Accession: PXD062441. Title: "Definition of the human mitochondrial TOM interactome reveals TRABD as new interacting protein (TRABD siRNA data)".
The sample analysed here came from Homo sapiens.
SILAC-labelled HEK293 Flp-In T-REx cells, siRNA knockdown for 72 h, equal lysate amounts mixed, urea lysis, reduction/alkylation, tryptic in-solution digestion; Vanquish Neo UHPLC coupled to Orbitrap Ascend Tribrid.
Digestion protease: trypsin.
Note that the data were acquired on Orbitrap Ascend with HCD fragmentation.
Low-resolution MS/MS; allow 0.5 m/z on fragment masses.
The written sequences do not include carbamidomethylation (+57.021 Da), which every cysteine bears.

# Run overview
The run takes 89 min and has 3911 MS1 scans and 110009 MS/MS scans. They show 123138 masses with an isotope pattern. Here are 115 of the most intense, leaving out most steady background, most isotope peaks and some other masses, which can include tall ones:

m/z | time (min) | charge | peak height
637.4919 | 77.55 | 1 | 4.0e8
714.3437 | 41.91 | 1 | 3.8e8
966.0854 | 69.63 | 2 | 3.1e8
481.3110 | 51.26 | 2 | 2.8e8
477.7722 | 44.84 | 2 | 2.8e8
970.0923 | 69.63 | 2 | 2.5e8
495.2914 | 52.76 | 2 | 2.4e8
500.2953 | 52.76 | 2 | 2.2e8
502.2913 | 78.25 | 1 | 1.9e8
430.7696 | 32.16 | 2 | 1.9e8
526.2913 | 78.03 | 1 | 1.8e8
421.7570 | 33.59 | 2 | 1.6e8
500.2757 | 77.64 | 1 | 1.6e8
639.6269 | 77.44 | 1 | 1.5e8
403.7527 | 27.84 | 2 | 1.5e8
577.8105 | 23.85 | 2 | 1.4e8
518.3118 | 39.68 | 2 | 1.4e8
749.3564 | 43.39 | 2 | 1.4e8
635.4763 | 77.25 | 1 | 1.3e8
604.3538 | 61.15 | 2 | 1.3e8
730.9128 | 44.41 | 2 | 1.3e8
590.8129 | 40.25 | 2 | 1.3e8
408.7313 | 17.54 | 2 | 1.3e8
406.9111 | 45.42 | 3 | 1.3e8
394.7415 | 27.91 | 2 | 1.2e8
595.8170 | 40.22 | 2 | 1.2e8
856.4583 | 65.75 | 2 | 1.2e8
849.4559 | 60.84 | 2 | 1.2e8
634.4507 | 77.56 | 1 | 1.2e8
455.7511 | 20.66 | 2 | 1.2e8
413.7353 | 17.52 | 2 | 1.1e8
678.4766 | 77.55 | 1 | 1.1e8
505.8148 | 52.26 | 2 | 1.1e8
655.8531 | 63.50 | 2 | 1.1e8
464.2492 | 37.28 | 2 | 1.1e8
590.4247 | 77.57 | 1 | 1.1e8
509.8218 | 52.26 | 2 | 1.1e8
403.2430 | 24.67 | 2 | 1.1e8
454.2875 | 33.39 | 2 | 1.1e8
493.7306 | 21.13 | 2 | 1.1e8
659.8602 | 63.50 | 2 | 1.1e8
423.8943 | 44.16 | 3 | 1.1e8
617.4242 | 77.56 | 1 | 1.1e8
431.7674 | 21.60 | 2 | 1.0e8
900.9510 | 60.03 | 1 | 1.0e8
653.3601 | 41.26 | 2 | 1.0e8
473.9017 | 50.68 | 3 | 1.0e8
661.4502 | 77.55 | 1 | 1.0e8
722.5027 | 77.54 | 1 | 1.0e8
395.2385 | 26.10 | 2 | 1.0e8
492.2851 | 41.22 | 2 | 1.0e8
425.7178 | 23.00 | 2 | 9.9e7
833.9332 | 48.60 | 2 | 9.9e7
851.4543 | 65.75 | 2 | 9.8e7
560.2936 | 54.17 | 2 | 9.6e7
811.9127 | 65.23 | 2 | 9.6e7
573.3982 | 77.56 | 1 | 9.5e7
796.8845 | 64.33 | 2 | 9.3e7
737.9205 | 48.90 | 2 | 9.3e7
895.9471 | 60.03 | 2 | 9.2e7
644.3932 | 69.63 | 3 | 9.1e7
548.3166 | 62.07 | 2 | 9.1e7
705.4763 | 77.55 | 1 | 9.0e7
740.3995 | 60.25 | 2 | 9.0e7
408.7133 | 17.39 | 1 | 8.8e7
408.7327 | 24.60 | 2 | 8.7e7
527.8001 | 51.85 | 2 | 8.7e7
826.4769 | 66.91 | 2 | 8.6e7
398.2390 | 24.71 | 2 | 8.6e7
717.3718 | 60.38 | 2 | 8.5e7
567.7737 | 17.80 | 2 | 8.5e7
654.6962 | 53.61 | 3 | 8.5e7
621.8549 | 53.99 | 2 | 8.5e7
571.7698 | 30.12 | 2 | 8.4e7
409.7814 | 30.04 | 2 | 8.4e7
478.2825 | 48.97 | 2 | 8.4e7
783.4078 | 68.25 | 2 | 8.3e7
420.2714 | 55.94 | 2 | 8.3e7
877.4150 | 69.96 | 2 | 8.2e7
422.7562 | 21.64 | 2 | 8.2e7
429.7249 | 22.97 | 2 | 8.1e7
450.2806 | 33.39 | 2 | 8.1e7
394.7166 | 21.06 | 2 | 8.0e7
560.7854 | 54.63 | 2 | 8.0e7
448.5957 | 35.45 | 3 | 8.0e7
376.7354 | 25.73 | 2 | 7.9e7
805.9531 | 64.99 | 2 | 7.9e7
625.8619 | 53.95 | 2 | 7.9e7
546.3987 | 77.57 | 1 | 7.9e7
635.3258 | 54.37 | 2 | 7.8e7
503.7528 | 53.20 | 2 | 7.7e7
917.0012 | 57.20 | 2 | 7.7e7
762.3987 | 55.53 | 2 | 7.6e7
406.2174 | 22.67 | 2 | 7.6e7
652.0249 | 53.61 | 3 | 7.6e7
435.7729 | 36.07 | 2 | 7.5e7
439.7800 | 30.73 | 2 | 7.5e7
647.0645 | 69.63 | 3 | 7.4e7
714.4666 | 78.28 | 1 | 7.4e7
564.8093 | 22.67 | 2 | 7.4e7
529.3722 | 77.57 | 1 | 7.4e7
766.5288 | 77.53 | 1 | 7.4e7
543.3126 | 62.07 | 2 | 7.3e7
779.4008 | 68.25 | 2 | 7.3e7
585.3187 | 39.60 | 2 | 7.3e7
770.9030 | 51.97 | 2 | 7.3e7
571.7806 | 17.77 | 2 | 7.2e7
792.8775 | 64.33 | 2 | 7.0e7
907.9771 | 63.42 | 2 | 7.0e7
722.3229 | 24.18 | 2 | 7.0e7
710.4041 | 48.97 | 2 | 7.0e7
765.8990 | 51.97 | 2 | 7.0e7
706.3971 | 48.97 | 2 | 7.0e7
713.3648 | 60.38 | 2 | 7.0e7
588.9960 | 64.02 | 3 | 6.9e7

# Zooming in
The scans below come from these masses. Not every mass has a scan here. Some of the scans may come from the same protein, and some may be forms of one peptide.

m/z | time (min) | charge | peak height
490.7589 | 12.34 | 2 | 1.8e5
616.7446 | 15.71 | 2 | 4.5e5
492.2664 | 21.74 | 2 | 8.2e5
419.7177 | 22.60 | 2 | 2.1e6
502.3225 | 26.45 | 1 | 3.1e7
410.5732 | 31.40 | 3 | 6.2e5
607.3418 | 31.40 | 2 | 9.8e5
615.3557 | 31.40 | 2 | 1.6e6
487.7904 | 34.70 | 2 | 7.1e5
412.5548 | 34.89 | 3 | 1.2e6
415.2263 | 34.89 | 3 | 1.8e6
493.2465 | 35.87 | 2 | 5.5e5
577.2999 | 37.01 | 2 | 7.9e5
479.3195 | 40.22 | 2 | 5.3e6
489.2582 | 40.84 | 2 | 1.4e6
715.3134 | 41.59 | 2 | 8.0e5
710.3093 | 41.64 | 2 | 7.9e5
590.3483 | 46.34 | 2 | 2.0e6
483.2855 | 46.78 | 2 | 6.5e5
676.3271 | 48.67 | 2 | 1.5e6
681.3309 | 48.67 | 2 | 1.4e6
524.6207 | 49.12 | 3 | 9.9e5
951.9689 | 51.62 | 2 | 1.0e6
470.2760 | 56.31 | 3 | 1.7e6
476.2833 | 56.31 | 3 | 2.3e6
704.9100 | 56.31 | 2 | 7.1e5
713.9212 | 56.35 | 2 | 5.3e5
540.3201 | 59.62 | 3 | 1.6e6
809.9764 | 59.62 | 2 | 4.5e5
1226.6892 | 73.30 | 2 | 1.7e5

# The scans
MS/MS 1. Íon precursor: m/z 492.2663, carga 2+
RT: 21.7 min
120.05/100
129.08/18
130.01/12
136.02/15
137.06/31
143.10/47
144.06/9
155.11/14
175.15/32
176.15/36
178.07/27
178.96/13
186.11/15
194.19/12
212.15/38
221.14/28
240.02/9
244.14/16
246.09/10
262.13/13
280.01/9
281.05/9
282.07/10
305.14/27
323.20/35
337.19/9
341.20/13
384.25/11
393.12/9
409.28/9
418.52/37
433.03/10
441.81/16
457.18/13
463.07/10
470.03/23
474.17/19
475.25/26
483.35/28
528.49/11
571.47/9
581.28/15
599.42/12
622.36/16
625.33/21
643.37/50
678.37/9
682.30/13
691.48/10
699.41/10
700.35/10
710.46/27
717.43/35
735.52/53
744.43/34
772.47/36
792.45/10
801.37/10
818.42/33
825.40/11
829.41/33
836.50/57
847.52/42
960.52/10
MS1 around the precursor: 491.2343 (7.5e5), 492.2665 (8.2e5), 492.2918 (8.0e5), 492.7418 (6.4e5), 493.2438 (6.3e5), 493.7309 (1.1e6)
Rank 1: FTLR[Label:13C(6)15N(4)]DEGK[Label:13C(6)15N(2)] (99%)
Peak assignments: {"y1-18": 137.06, "y1": 155.11, "y2-18": 194.19, "y2": 212.15, "a2": 221.14, "y3-18": 323.20, "y3": 341.20, "prec-18(2+)": 483.35, "b4": 528.49, "y5": 622.36, "b5-18": 625.33, "b5": 643.37, "y6": 735.52, "b6": 772.47, "b7": 829.41, "y7": 836.50}

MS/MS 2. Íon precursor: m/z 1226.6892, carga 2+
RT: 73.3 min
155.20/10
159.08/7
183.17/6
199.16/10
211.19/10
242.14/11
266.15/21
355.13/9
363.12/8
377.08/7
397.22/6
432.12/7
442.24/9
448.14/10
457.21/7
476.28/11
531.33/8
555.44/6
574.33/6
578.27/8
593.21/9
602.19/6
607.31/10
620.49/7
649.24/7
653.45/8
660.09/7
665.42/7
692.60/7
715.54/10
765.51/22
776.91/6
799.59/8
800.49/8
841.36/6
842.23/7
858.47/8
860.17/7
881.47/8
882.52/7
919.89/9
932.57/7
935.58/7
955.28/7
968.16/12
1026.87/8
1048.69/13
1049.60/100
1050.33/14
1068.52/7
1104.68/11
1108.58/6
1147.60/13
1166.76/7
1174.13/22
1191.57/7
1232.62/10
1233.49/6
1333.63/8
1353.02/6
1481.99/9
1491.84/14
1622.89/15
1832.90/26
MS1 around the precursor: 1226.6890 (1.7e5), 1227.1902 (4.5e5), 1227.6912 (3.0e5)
Rank 1: LLQPPAPIMPLDTNWPLLTVSK[Label:13C(6)15N(2)] (90%)
Peak assignments: {"y1": 155.20, "immonium W": 159.08, "a2": 199.16, "y2": 242.14, "b3": 355.13, "y4": 442.24, "b5-18": 531.33, "y5": 555.44, "b6": 620.49, "y7": 765.51, "y19(2+)": 1049.60, "y20-18(2+)": 1104.68, "y10": 1166.76, "y13": 1491.84, "y14": 1622.89, "y16": 1832.90}

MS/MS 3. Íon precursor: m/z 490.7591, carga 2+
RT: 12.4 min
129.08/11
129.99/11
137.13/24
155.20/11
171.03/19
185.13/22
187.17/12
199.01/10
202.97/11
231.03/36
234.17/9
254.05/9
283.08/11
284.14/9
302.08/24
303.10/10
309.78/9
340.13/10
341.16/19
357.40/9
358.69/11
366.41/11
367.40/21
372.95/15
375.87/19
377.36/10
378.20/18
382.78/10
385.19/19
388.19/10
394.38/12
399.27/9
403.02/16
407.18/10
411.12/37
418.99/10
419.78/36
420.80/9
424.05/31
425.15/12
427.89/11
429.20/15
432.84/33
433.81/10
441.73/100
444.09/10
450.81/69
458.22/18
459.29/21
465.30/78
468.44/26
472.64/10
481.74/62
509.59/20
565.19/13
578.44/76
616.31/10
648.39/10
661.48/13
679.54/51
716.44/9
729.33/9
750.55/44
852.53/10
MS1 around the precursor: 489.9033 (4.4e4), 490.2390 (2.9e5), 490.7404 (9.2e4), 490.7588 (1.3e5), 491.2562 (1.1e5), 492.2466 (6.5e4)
Rank 1: DDATLSGK[Label:13C(6)15N(2)]R[Label:13C(6)15N(4)] (99%)
Peak assignments: {"y1": 185.13, "b2": 231.03, "b3": 302.08, "y7(2+)": 375.87, "y3": 378.20, "b4-18": 385.19, "y4": 465.30, "prec-18(2+)": 481.74, "y5": 578.44, "y6": 679.54, "y7": 750.55}

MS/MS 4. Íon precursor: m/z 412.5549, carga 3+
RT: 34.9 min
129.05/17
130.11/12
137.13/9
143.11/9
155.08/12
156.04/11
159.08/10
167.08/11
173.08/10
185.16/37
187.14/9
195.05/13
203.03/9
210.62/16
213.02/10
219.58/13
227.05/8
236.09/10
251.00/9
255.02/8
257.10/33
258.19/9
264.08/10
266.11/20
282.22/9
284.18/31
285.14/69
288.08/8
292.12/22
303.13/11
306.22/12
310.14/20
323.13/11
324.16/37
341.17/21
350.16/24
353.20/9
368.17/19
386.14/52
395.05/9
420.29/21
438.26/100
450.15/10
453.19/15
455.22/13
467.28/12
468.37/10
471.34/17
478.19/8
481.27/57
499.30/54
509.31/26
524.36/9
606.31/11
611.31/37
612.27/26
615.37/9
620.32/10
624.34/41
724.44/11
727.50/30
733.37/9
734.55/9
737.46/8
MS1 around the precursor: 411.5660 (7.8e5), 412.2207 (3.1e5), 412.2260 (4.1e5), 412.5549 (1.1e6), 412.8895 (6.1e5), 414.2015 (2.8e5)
Rank 1: HFTILDAPGHK (99%)
Peak assignments: {"y5(2+)": 255.02, "a2": 257.10, "y2": 284.18, "b2": 285.14, "y3-17": 324.16, "y3": 341.17, "b3-18": 368.17, "b3": 386.14, "y4-18": 420.29, "y4": 438.26, "b4-18": 481.27, "b4": 499.30, "y5": 509.31, "y6": 624.34, "y7": 737.46}

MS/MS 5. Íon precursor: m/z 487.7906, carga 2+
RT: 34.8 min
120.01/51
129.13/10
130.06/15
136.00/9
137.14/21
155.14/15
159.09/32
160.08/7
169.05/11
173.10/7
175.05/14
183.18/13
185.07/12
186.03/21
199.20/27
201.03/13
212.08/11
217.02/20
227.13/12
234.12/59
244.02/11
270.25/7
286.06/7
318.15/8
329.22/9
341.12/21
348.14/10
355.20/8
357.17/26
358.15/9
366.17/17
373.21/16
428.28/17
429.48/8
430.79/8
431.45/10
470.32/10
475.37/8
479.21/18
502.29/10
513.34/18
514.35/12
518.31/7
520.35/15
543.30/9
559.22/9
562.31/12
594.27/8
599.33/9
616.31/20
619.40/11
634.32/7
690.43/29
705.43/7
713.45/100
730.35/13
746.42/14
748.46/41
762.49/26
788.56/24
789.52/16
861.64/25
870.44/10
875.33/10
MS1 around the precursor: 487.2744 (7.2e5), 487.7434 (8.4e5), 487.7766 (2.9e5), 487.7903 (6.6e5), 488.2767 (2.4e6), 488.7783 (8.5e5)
Rank 1: ILEVHIDK[Label:13C(6)15N(2)] (99%)
Peak assignments: {"y1-18": 137.14, "y1": 155.14, "a2": 199.20, "b2": 227.13, "y2": 270.25, "y7(2+)": 431.45, "y4-18": 502.29, "y4": 520.35, "y5": 619.40, "b6": 705.43, "y6": 748.46, "y7": 861.64}

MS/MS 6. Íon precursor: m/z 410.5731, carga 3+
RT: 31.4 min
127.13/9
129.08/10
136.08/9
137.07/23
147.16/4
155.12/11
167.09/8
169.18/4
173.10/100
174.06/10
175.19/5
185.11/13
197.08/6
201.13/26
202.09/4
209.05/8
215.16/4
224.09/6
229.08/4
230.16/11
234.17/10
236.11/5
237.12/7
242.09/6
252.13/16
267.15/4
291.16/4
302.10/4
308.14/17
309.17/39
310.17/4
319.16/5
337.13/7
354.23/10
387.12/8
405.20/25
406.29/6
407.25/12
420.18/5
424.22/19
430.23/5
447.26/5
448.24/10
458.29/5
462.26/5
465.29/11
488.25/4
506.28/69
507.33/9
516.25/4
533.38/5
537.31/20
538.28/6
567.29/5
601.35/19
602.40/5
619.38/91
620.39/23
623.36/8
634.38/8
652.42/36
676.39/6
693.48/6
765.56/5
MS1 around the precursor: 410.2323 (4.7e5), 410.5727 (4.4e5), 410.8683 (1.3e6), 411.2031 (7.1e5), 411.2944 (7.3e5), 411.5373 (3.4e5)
Rank 1: K[Label:13C(6)15N(2)]VTQLDLDGPK[Label:13C(6)15N(2)] (99%)
Peak assignments: {"y1-18": 137.07, "y1": 155.12, "y2-18": 234.17, "b2": 236.11, "y2": 252.13, "y3-18": 291.16, "y3": 309.17, "b3": 337.13, "y4-17": 407.25, "y4": 424.22, "b4-17": 448.24, "b4": 465.29, "y5": 537.31, "y6": 652.42, "b6-17": 676.39, "b6": 693.48, "y7": 765.56}

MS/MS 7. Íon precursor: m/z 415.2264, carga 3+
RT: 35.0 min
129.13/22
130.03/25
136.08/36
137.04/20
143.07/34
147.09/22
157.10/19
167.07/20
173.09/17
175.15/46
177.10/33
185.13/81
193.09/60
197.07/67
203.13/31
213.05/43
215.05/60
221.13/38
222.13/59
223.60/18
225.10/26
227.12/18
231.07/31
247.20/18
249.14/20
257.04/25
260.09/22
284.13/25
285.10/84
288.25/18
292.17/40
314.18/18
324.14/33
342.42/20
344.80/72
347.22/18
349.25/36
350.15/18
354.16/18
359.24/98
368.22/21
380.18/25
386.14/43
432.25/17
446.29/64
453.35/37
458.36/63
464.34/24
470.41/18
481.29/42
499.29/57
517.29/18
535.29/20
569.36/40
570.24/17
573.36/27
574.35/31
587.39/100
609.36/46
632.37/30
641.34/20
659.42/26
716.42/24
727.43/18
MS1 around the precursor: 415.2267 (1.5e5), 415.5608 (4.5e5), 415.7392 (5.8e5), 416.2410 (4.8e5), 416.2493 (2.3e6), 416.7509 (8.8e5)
Relative to scan 4, this peptide measures about 8.01 Da heavier. Recurring here: scan 4's b2, b3 and b4. Moved by the same mass: that scan's y2 to 292.17, y3 to 349.25, y4 to 446.29, y5 to 517.29, y6 to 632.37.
Rank 1: HFTILDAPGHK[Label:13C(6)15N(2)] (99%)
Peak assignments: {"b2(2+)": 143.07, "y4(2+)": 223.60, "b2": 285.10, "y2": 292.17, "y3": 349.25, "b3": 386.14, "y4": 446.29, "b4-18": 481.29, "b4": 499.29, "y5": 517.29, "y6": 632.37, "b6": 727.43}

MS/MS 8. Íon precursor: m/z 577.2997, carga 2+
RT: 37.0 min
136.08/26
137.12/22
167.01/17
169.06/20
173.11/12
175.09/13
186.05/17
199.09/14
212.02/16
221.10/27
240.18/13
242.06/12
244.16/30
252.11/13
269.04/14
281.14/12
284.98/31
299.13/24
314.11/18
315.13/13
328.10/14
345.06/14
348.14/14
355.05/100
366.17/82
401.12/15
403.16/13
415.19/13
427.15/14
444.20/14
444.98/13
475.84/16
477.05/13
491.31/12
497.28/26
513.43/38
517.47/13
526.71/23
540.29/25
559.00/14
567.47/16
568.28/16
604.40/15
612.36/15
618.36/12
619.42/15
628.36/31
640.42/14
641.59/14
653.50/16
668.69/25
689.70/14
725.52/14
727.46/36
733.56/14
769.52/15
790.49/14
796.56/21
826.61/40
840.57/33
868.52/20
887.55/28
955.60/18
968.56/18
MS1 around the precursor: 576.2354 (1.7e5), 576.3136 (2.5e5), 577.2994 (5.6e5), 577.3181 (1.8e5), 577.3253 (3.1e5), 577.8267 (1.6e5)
Rank 1: GQQLVMMPNK[Label:13C(6)15N(2)] (99%)
Peak assignments: {"b2-17": 169.06, "b2": 186.05, "y2": 269.04, "b3": 314.11, "y3": 366.17, "b4": 427.15, "y4": 497.28, "prec-18(2+)": 568.28, "y5": 628.36, "b6-17": 640.42, "y6": 727.46, "y7": 840.57, "b8-17": 868.52, "y8": 968.56}

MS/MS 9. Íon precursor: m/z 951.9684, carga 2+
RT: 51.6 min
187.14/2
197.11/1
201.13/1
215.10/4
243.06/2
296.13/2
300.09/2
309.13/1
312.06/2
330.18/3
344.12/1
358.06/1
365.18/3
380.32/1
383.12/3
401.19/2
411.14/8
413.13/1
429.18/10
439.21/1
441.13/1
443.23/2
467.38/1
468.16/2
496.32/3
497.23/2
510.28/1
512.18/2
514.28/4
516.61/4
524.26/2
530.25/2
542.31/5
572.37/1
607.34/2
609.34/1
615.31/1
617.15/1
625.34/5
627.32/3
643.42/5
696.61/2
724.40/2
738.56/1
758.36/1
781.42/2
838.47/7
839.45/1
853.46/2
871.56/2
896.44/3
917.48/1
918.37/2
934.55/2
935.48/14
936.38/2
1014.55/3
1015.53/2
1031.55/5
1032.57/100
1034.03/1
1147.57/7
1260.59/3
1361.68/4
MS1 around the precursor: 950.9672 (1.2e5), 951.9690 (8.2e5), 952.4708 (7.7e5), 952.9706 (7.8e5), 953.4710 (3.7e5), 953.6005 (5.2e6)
Rank 1: ELADITLDPPPNCSAGPK[Label:13C(6)15N(2)] (99%)
Peak assignments: {"a2": 215.10, "b2": 243.06, "b3-18": 296.13, "b4-18": 411.14, "b4": 429.18, "a5": 514.28, "b5": 542.31, "b6-18": 625.34, "y6": 627.32, "b6": 643.42, "y8": 838.47, "y8 13C": 839.45, "b8": 871.56, "y9": 935.48, "y9 13C": 936.38, "y10-18": 1014.55, "y10": 1032.57, "y11": 1147.57, "y12": 1260.59, "y13": 1361.68}

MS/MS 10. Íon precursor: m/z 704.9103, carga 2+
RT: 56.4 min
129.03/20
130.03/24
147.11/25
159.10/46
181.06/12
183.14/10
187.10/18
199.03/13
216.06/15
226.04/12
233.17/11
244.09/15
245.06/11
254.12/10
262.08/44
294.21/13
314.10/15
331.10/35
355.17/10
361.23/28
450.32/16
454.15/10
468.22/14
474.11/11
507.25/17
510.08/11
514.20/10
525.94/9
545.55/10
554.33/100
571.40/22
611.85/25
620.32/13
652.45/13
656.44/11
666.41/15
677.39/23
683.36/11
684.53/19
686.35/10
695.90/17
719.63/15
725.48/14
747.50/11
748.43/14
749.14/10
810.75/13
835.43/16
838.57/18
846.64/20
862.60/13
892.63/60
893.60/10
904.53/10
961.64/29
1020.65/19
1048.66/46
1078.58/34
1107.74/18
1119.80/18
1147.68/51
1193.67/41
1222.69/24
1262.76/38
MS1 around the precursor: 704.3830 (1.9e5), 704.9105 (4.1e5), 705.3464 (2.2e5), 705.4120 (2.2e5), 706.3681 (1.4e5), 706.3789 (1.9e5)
Rank 1: SVDGPIRLPIVDK (99%)
Peak assignments: {"y1": 147.11, "a2": 159.10, "b2": 187.10, "y2": 262.08, "a4": 331.10, "y3": 361.23, "y9(2+)": 525.94, "y10(2+) or y5-17": 554.33, "y5": 571.40, "y11(2+)": 611.85, "y6-18": 666.41, "y6": 684.53, "prec-18(2+)": 695.90, "b7": 725.48, "b8": 838.57, "a10": 1020.65, "b10": 1048.66, "y10": 1107.74, "b11": 1147.68, "y11": 1222.69, "b12": 1262.76}

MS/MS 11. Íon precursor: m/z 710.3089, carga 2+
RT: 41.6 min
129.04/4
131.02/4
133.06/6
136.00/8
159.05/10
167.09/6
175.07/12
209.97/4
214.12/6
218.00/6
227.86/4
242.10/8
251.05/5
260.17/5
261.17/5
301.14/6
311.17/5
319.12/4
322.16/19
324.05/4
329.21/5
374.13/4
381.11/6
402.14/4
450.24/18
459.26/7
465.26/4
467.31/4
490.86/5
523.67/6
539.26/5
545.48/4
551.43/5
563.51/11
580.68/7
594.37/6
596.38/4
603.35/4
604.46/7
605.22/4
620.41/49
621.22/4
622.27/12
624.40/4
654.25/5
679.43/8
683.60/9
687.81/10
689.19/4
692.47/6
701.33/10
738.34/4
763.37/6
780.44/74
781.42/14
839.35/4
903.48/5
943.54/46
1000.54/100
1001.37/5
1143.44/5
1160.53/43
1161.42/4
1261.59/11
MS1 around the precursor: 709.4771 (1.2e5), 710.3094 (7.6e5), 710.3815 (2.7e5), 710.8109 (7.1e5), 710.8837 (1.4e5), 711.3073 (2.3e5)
Rank 1: TGTCGYCGLQFR (99%)
Peak assignments: {"immonium Y": 136.00, "b2": 159.05, "y1": 175.07, "b3-18": 242.10, "b3": 260.17, "y2": 322.16, "b4-18": 402.14, "y3": 450.24, "b5-18": 459.26, "y4": 563.51, "y5-17": 603.35, "y5": 620.41, "y5 13C": 621.22, "b6-18": 622.27, "prec-18(2+)": 701.33, "y6-17": 763.37, "y6": 780.44, "y6 13C": 781.42, "b8-18": 839.35, "y7": 943.54, "y8": 1000.54, "y8 13C": 1001.37, "y9-17": 1143.44, "y9": 1160.53, "y9 13C": 1161.42, "y10": 1261.59}

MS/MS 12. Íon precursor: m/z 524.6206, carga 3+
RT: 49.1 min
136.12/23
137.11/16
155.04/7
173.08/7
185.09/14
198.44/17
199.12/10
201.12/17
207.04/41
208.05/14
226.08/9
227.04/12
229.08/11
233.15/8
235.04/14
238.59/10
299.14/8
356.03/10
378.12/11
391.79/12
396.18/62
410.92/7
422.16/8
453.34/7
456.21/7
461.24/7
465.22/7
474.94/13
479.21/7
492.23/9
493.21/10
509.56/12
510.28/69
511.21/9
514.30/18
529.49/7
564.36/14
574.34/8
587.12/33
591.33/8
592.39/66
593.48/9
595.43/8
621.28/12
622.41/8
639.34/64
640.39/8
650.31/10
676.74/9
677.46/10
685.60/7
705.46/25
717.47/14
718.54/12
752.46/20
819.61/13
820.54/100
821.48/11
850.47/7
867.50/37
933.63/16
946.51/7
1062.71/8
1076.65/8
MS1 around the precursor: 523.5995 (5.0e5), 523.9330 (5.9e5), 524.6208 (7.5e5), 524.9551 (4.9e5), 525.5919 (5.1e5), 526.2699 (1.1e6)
Rank 1: K[Label:13C(6)15N(2)]GVEGLIDIENPNR[Label:13C(6)15N(4)] (99%)
Peak assignments: {"y1": 185.09, "y2": 299.14, "y3": 396.18, "b8(2+)": 410.92, "b4": 422.16, "b5-18": 461.24, "b5": 479.21, "y4-18": 492.23, "y4": 510.28, "y4 13C": 511.21, "a6": 564.36, "b6-18": 574.34, "b6": 592.39, "b6 13C": 593.48, "y5-18": 621.28, "y5": 639.34, "b13-18(2+)": 685.60, "b7": 705.46, "y6": 752.46, "b8": 820.54, "b8 13C": 821.48, "y7-17": 850.47, "y7": 867.50, "b9": 933.63, "b10": 1062.71}

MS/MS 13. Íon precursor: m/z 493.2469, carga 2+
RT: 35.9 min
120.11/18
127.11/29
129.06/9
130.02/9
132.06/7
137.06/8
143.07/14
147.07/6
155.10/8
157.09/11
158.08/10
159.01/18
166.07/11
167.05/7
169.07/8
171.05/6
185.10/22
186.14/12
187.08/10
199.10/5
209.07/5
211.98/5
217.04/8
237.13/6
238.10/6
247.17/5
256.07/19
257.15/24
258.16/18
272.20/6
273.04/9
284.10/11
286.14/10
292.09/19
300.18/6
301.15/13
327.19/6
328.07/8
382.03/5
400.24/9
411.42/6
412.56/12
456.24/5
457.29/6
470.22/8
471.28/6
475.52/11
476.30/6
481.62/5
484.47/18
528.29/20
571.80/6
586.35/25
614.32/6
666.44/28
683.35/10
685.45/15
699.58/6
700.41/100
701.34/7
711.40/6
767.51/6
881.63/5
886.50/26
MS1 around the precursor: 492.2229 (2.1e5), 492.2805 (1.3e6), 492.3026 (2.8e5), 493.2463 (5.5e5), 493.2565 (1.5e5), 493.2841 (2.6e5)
Rank 1: VWNWQSR[Label:13C(6)15N(4)] (99%)
Peak assignments: {"immonium W": 159.01, "y1": 185.10, "y2": 272.20, "b2": 286.14, "y3 or b3": 400.24, "prec-18(2+)": 484.47, "y4 or b4": 586.35, "y5-17": 683.35, "y5": 700.41, "y5 13C": 701.34, "y6": 886.50}

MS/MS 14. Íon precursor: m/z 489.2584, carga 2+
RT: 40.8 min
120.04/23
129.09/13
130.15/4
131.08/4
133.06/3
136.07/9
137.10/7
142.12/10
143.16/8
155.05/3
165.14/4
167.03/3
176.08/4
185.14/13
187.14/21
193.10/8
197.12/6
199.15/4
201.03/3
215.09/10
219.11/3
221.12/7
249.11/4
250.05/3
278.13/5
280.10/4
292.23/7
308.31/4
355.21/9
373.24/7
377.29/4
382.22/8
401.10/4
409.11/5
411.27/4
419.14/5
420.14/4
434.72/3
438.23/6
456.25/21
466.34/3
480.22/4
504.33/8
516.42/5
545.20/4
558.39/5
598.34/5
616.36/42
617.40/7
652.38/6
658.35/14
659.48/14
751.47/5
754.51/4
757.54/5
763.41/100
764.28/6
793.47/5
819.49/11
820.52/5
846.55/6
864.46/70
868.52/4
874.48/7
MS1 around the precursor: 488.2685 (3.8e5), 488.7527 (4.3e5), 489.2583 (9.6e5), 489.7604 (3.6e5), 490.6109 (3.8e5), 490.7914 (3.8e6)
Rank 1: ITFCTGIR[Label:13C(6)15N(4)] (99%)
Peak assignments: {"immonium F": 120.04, "y1": 185.14, "a2": 187.14, "b2-18": 197.12, "b2": 215.09, "y3": 355.21, "y6(2+)": 382.22, "y4-18": 438.23, "y4": 456.25, "b4-18": 504.33, "y5-18": 598.34, "y5": 616.36, "y5 13C": 617.40, "y6": 763.41, "y6 13C": 764.28, "b7": 793.47, "y7": 864.46}

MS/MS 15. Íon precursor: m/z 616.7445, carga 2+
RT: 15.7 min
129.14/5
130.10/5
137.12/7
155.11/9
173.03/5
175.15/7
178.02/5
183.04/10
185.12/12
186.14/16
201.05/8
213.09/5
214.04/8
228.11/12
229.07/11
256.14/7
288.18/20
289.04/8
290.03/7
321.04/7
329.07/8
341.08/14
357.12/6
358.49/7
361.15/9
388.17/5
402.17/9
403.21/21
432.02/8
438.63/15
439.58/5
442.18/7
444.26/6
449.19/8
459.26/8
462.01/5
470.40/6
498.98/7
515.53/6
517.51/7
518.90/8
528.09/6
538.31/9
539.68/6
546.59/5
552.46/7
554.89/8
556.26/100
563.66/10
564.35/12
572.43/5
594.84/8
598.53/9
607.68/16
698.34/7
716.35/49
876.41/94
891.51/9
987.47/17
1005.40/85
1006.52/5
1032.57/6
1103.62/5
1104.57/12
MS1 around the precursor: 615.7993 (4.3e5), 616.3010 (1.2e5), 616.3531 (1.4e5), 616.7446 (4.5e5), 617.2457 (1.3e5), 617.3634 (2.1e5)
Rank 1: GAVECCPNCR[Label:13C(6)15N(4)] (99%)
Peak assignments: {"b2": 129.14, "y1": 185.12, "b3": 228.11, "b4": 357.12, "y6(2+)": 438.63, "y3-17": 442.18, "y3": 459.26, "y4-18": 538.31, "y4": 556.26, "prec-18(2+)": 607.68, "y5-18": 698.34, "y5": 716.35, "y6": 876.41, "y7-18": 987.47, "y7": 1005.40, "y7 13C": 1006.52, "y8": 1104.57}

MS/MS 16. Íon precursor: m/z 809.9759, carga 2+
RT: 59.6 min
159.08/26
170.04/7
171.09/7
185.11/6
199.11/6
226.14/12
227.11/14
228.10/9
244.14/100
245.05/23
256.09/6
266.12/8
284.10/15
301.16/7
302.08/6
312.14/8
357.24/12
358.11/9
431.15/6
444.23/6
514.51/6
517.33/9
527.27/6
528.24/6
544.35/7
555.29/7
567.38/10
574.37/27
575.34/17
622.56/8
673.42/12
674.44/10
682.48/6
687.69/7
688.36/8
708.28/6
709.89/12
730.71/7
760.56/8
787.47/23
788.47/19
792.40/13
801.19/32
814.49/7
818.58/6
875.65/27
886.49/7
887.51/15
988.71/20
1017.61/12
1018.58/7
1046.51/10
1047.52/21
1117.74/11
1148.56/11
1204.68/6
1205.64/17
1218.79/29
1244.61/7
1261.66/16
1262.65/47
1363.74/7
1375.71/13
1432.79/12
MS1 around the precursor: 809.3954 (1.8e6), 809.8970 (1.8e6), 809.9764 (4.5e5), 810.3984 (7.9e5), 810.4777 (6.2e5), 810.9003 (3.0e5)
Rank 1: VTTVTEIGK[Label:13C(6)15N(2)]DVIGLR[Label:13C(6)15N(4)] (99%)
Peak assignments: {"y1": 185.11, "b3-18": 284.10, "y5": 567.38, "y6": 682.48, "y13(2+)": 709.89, "y14(2+)": 760.56, "prec-18(2+)": 801.19, "y7": 818.58, "y8": 875.65, "y9": 988.71, "y10": 1117.74, "y11": 1218.79}

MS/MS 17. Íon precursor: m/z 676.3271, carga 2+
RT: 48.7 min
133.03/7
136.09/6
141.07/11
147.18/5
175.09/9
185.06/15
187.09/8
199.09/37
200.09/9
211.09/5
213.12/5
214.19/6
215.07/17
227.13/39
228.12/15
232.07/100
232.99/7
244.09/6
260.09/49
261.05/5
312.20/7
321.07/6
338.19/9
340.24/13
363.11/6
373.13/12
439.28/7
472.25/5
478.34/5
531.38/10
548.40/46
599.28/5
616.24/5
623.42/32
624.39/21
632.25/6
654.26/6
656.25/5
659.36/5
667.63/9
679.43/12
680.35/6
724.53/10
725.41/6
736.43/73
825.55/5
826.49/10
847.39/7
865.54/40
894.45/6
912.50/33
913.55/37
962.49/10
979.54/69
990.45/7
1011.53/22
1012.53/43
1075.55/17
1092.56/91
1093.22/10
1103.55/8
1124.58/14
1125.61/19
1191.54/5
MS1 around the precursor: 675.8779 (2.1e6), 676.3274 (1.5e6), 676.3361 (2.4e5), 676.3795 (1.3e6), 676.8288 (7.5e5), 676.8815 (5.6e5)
Rank 1: CVLNEGMPIYR (99%)
Peak assignments: {"a1": 133.03, "immonium Y": 136.09, "y1": 175.09, "a2": 232.07, "b2": 260.09, "y2": 338.19, "y5(2+)": 340.24, "b3": 373.13, "y4-17": 531.38, "y4": 548.40, "b5-17": 599.28, "b5": 616.24, "b6-17": 656.25, "prec-18(2+)": 667.63, "y5": 679.43, "y5 13C": 680.35, "y6": 736.43, "y7-18": 847.39, "y7": 865.54, "y8-17": 962.49, "y8": 979.54, "y9-17": 1075.55, "y9": 1092.56, "y10": 1191.54}

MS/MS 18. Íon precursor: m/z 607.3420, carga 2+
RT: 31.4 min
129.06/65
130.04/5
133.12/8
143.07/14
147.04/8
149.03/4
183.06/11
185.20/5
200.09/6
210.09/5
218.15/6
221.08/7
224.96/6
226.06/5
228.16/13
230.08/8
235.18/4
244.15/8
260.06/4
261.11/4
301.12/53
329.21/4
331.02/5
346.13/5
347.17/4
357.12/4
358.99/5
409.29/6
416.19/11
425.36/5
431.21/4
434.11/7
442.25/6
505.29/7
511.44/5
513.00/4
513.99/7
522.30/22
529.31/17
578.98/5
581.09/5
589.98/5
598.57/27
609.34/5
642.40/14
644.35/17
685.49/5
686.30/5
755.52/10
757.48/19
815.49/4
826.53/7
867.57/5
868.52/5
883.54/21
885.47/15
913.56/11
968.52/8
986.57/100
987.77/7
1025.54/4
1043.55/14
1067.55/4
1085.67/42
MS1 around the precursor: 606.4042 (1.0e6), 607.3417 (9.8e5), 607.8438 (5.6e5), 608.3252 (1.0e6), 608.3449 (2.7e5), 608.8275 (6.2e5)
Rank 1: KVTQLDLDGPK (99%)
Peak assignments: {"y1-18": 129.06, "y1": 147.04, "a2": 200.09, "b2-18": 210.09, "b2": 228.16, "y2": 244.15, "y3": 301.12, "b3": 329.21, "y4": 416.19, "y5": 529.31, "prec-18(2+)": 598.57, "y6": 644.35, "b6": 685.49, "y7": 757.48, "y8-17": 868.52, "y8": 885.47, "b8": 913.56, "y9-18": 968.52, "y9": 986.57, "y9 13C": 987.77, "y10": 1085.67}

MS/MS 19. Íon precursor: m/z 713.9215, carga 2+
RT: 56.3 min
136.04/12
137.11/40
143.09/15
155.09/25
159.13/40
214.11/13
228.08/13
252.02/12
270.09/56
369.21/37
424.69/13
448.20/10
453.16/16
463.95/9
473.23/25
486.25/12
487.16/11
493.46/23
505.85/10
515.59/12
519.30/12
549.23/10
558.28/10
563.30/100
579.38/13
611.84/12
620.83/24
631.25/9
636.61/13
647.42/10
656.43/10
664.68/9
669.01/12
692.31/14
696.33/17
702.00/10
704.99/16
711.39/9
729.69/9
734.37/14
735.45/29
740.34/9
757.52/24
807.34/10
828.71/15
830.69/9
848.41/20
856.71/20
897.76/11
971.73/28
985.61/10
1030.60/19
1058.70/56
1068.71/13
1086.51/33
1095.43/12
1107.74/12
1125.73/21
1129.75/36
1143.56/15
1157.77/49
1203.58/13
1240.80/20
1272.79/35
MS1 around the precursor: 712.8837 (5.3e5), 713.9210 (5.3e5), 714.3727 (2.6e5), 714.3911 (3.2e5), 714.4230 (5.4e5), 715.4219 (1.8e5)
Rank 1: SVDGPIR[Label:13C(6)15N(4)]LPIVDK[Label:13C(6)15N(2)] (99%)
Peak assignments: {"y1-18": 137.11, "y1": 155.09, "a2": 159.13, "y2": 270.09, "y3": 369.21, "y10(2+)": 563.30, "y5": 579.38, "prec-18(2+)": 704.99, "b7": 735.45, "b8": 848.41, "y8": 971.73, "b10": 1058.70, "y9": 1068.71, "y10-18": 1107.74, "y10": 1125.73, "a11": 1129.75, "b11": 1157.77, "y11": 1240.80, "b12": 1272.79}

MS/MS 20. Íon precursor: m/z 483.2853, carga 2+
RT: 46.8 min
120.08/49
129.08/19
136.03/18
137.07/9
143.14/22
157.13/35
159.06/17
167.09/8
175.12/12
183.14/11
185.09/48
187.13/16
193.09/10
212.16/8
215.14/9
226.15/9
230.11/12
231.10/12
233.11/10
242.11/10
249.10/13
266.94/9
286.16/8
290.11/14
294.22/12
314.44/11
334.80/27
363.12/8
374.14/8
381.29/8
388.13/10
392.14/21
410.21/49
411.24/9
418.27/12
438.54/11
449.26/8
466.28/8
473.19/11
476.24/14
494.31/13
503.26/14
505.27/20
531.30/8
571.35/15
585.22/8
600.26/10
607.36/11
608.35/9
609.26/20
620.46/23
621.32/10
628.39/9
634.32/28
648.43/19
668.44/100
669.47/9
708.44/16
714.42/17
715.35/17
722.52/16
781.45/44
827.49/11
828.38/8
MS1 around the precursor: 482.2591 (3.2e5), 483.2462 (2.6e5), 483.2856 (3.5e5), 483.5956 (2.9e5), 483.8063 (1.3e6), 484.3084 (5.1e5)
Rank 1: ALIPSLEGR[Label:13C(6)15N(4)] (95%)
Peak assignments: {"a2": 157.13, "y1 or b2": 185.09, "y2": 242.11, "y5(2+)": 286.16, "y6(2+)": 334.80, "y4-18": 466.28, "y5": 571.35, "y6": 668.44, "y6 13C": 669.47, "y7": 781.45}

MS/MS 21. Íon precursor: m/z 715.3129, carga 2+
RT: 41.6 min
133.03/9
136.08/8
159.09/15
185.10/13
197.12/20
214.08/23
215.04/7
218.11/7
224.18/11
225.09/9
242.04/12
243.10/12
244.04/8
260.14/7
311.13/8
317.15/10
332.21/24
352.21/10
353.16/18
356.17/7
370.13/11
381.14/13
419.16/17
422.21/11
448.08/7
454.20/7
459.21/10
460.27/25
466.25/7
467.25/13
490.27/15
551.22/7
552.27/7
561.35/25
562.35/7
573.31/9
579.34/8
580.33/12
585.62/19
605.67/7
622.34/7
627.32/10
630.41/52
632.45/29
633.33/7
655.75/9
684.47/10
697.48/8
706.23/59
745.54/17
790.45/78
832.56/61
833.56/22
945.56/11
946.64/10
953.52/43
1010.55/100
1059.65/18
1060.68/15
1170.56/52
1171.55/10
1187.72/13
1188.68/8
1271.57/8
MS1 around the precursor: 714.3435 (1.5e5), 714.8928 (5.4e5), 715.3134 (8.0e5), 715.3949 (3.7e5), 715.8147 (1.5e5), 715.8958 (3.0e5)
Against scan 11, the neutral mass is about 10.01 Da heavier. Recurring here: scan 11's b2 and b3. Moved by the same mass: scan 11's y1 to 185.10, y2 to 332.21, y3 to 460.27, y4 to 573.31, y5 to 630.41.
Rank 1: TGTCGYCGLQFR[Label:13C(6)15N(4)] (99%)
Peak assignments: {"immonium Y": 136.08, "b2": 159.09, "y1": 185.10, "b3-17": 243.10, "b3": 260.14, "y2": 332.21, "b5-18": 459.21, "y3": 460.27, "y4": 573.31, "b6-18": 622.34, "y5": 630.41, "prec-18(2+)": 706.23, "y6": 790.45, "y7": 953.52, "y8": 1010.55, "y9": 1170.56, "y9 13C": 1171.55, "y10": 1271.57}

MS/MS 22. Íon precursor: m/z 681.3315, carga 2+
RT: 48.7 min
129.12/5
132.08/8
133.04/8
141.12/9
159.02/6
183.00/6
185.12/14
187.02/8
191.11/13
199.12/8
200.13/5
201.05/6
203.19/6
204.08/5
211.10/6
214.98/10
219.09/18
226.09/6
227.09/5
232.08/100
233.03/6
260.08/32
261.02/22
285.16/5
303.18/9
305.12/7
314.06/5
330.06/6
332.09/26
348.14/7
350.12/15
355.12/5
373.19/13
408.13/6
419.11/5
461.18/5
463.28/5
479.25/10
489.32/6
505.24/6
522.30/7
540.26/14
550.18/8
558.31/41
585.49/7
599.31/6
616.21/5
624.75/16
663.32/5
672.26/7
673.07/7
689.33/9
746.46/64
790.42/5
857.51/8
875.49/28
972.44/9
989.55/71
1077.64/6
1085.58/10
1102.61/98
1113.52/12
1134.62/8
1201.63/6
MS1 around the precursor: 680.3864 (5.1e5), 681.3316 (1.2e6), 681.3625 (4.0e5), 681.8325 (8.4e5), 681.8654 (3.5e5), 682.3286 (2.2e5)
Against scan 17, this peptide measures about 10.01 Da heavier. Shared peaks include that scan's b2, b3 and b5. Moved by the same mass: that scan's y1 to 185.12, y2 to 348.14, y4 to 558.31, y5 to 689.33, y6 to 746.46.
Rank 1: CVLNEGMPIYR[Label:13C(6)15N(4)] (99%)
Peak assignments: {"y1": 185.12, "a2": 232.08, "b2": 260.08, "y2": 348.14, "b3-18": 355.12, "b3": 373.19, "y3": 461.18, "y4-18": 540.26, "y4": 558.31, "b5-17": 599.31, "b5": 616.21, "y5": 689.33, "y6": 746.46, "y7-18": 857.51, "y7": 875.49, "y8-17": 972.44, "y8": 989.55, "y9-17": 1085.58, "y9": 1102.61, "y10": 1201.63}

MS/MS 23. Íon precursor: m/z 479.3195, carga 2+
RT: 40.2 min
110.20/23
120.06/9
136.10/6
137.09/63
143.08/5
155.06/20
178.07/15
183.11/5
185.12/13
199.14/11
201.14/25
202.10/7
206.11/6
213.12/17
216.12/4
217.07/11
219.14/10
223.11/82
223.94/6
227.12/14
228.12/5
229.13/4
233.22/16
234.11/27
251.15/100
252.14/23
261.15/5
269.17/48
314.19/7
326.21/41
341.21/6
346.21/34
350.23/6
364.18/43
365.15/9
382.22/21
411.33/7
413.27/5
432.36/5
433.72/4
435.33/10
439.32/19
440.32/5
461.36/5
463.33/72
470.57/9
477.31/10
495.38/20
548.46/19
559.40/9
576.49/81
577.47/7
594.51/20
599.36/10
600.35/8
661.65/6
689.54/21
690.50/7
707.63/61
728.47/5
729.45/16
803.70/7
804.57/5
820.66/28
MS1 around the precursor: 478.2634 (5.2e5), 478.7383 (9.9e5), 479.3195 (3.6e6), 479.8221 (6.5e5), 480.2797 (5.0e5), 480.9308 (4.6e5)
Rank 1: HLIVLINK[Label:13C(6)15N(2)] (99%)
Peak assignments: {"y1-18": 137.09, "y1": 155.06, "a2": 223.11, "b2-18": 233.22, "b2": 251.15, "y2": 269.17, "b3-18": 346.21, "b3": 364.18, "b3 13C": 365.15, "y3": 382.22, "b4": 463.33, "prec-18(2+)": 470.57, "y4": 495.38, "b5": 576.49, "y5": 594.51, "b6": 689.54, "y6": 707.63, "y7": 820.66}

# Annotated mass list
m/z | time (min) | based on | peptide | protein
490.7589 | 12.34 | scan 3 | DDATLSGK[Label:13C(6)15N(2)]R[Label:13C(6)15N(4)] | PDAP1
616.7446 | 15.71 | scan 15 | GAVECCPNCR[Label:13C(6)15N(4)] | DNAJA1
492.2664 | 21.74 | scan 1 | FTLR[Label:13C(6)15N(4)]DEGK[Label:13C(6)15N(2)] | GSPT1 (or a close relative)
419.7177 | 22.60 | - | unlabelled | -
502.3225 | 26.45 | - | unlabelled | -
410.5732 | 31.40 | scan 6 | K[Label:13C(6)15N(2)]VTQLDLDGPK[Label:13C(6)15N(2)] | PDAP1
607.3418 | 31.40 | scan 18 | KVTQLDLDGPK | PDAP1
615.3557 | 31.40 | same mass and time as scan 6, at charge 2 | K[Label:13C(6)15N(2)]VTQLDLDGPK[Label:13C(6)15N(2)] | PDAP1
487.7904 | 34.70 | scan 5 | ILEVHIDK[Label:13C(6)15N(2)] | DNAJA1
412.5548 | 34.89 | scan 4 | HFTILDAPGHK | GSPT1 (or a close relative)
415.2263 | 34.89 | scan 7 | HFTILDAPGHK[Label:13C(6)15N(2)] | GSPT1 (or a close relative)
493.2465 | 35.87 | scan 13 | VWNWQSR[Label:13C(6)15N(4)] | COPA
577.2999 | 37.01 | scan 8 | GQQLVMMPNK[Label:13C(6)15N(2)] | GSPT1 (or a close relative)
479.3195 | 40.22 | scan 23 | HLIVLINK[Label:13C(6)15N(2)] | GSPT1 (or a close relative)
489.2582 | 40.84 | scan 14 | ITFCTGIR[Label:13C(6)15N(4)] | PSMD4
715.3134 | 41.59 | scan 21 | TGTCGYCGLQFR[Label:13C(6)15N(4)] | NDUFS6
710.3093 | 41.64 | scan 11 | TGTCGYCGLQFR | NDUFS6
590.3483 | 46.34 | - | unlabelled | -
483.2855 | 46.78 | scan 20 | ALIPSLEGR[Label:13C(6)15N(4)] | POLR2D
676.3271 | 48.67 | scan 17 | CVLNEGMPIYR | DNAJA1
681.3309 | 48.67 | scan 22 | CVLNEGMPIYR[Label:13C(6)15N(4)] | DNAJA1
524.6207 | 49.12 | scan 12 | K[Label:13C(6)15N(2)]GVEGLIDIENPNR[Label:13C(6)15N(4)] | PDAP1
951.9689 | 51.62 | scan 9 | ELADITLDPPPNCSAGPK[Label:13C(6)15N(2)] | UBE2E1
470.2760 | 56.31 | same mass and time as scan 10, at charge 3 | SVDGPIRLPIVDK | GSPT1
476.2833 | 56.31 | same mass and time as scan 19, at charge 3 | SVDGPIR[Label:13C(6)15N(4)]LPIVDK[Label:13C(6)15N(2)] | GSPT1
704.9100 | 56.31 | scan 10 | SVDGPIRLPIVDK | GSPT1
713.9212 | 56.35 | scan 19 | SVDGPIR[Label:13C(6)15N(4)]LPIVDK[Label:13C(6)15N(2)] | GSPT1
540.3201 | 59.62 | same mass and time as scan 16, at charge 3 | VTTVTEIGK[Label:13C(6)15N(2)]DVIGLR[Label:13C(6)15N(4)] | COPA
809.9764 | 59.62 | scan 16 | VTTVTEIGK[Label:13C(6)15N(2)]DVIGLR[Label:13C(6)15N(4)] | COPA
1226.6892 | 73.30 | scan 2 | LLQPPAPIMPLDTNWPLLTVSK[Label:13C(6)15N(2)] | COPA

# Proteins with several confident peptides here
- Scans 1, 4, 7, 8, 10, 19 and 23: 5 peptides of Eukaryotic peptide chain release factor GTP-binding subunit ERF3A (GSPT1, P15170). These scans cover residues 153-163, 214-221, 297-309, 329-338 and 477-484 of its 499 residues. 4 of the peptides could also come from a close relative.
- Scans 2, 13 and 16: 3 peptides of Coatomer subunit alpha (COPA, P53621). These scans cover residues 119-125, 794-815 and 1203-1217 of its 1224 residues.
- Scans 3, 6, 12 and 18: 3 peptides of 28 kDa heat- and acid-stable phosphoprotein (PDAP1, Q13442). These scans cover residues 75-88, 95-105 and 165-173 of its 181 residues.
- Scans 5, 15, 17 and 22: 3 peptides of DnaJ homolog subfamily A member 1 (DNAJA1, P31689). These scans cover residues 145-154, 207-214 and 302-312 of its 397 residues.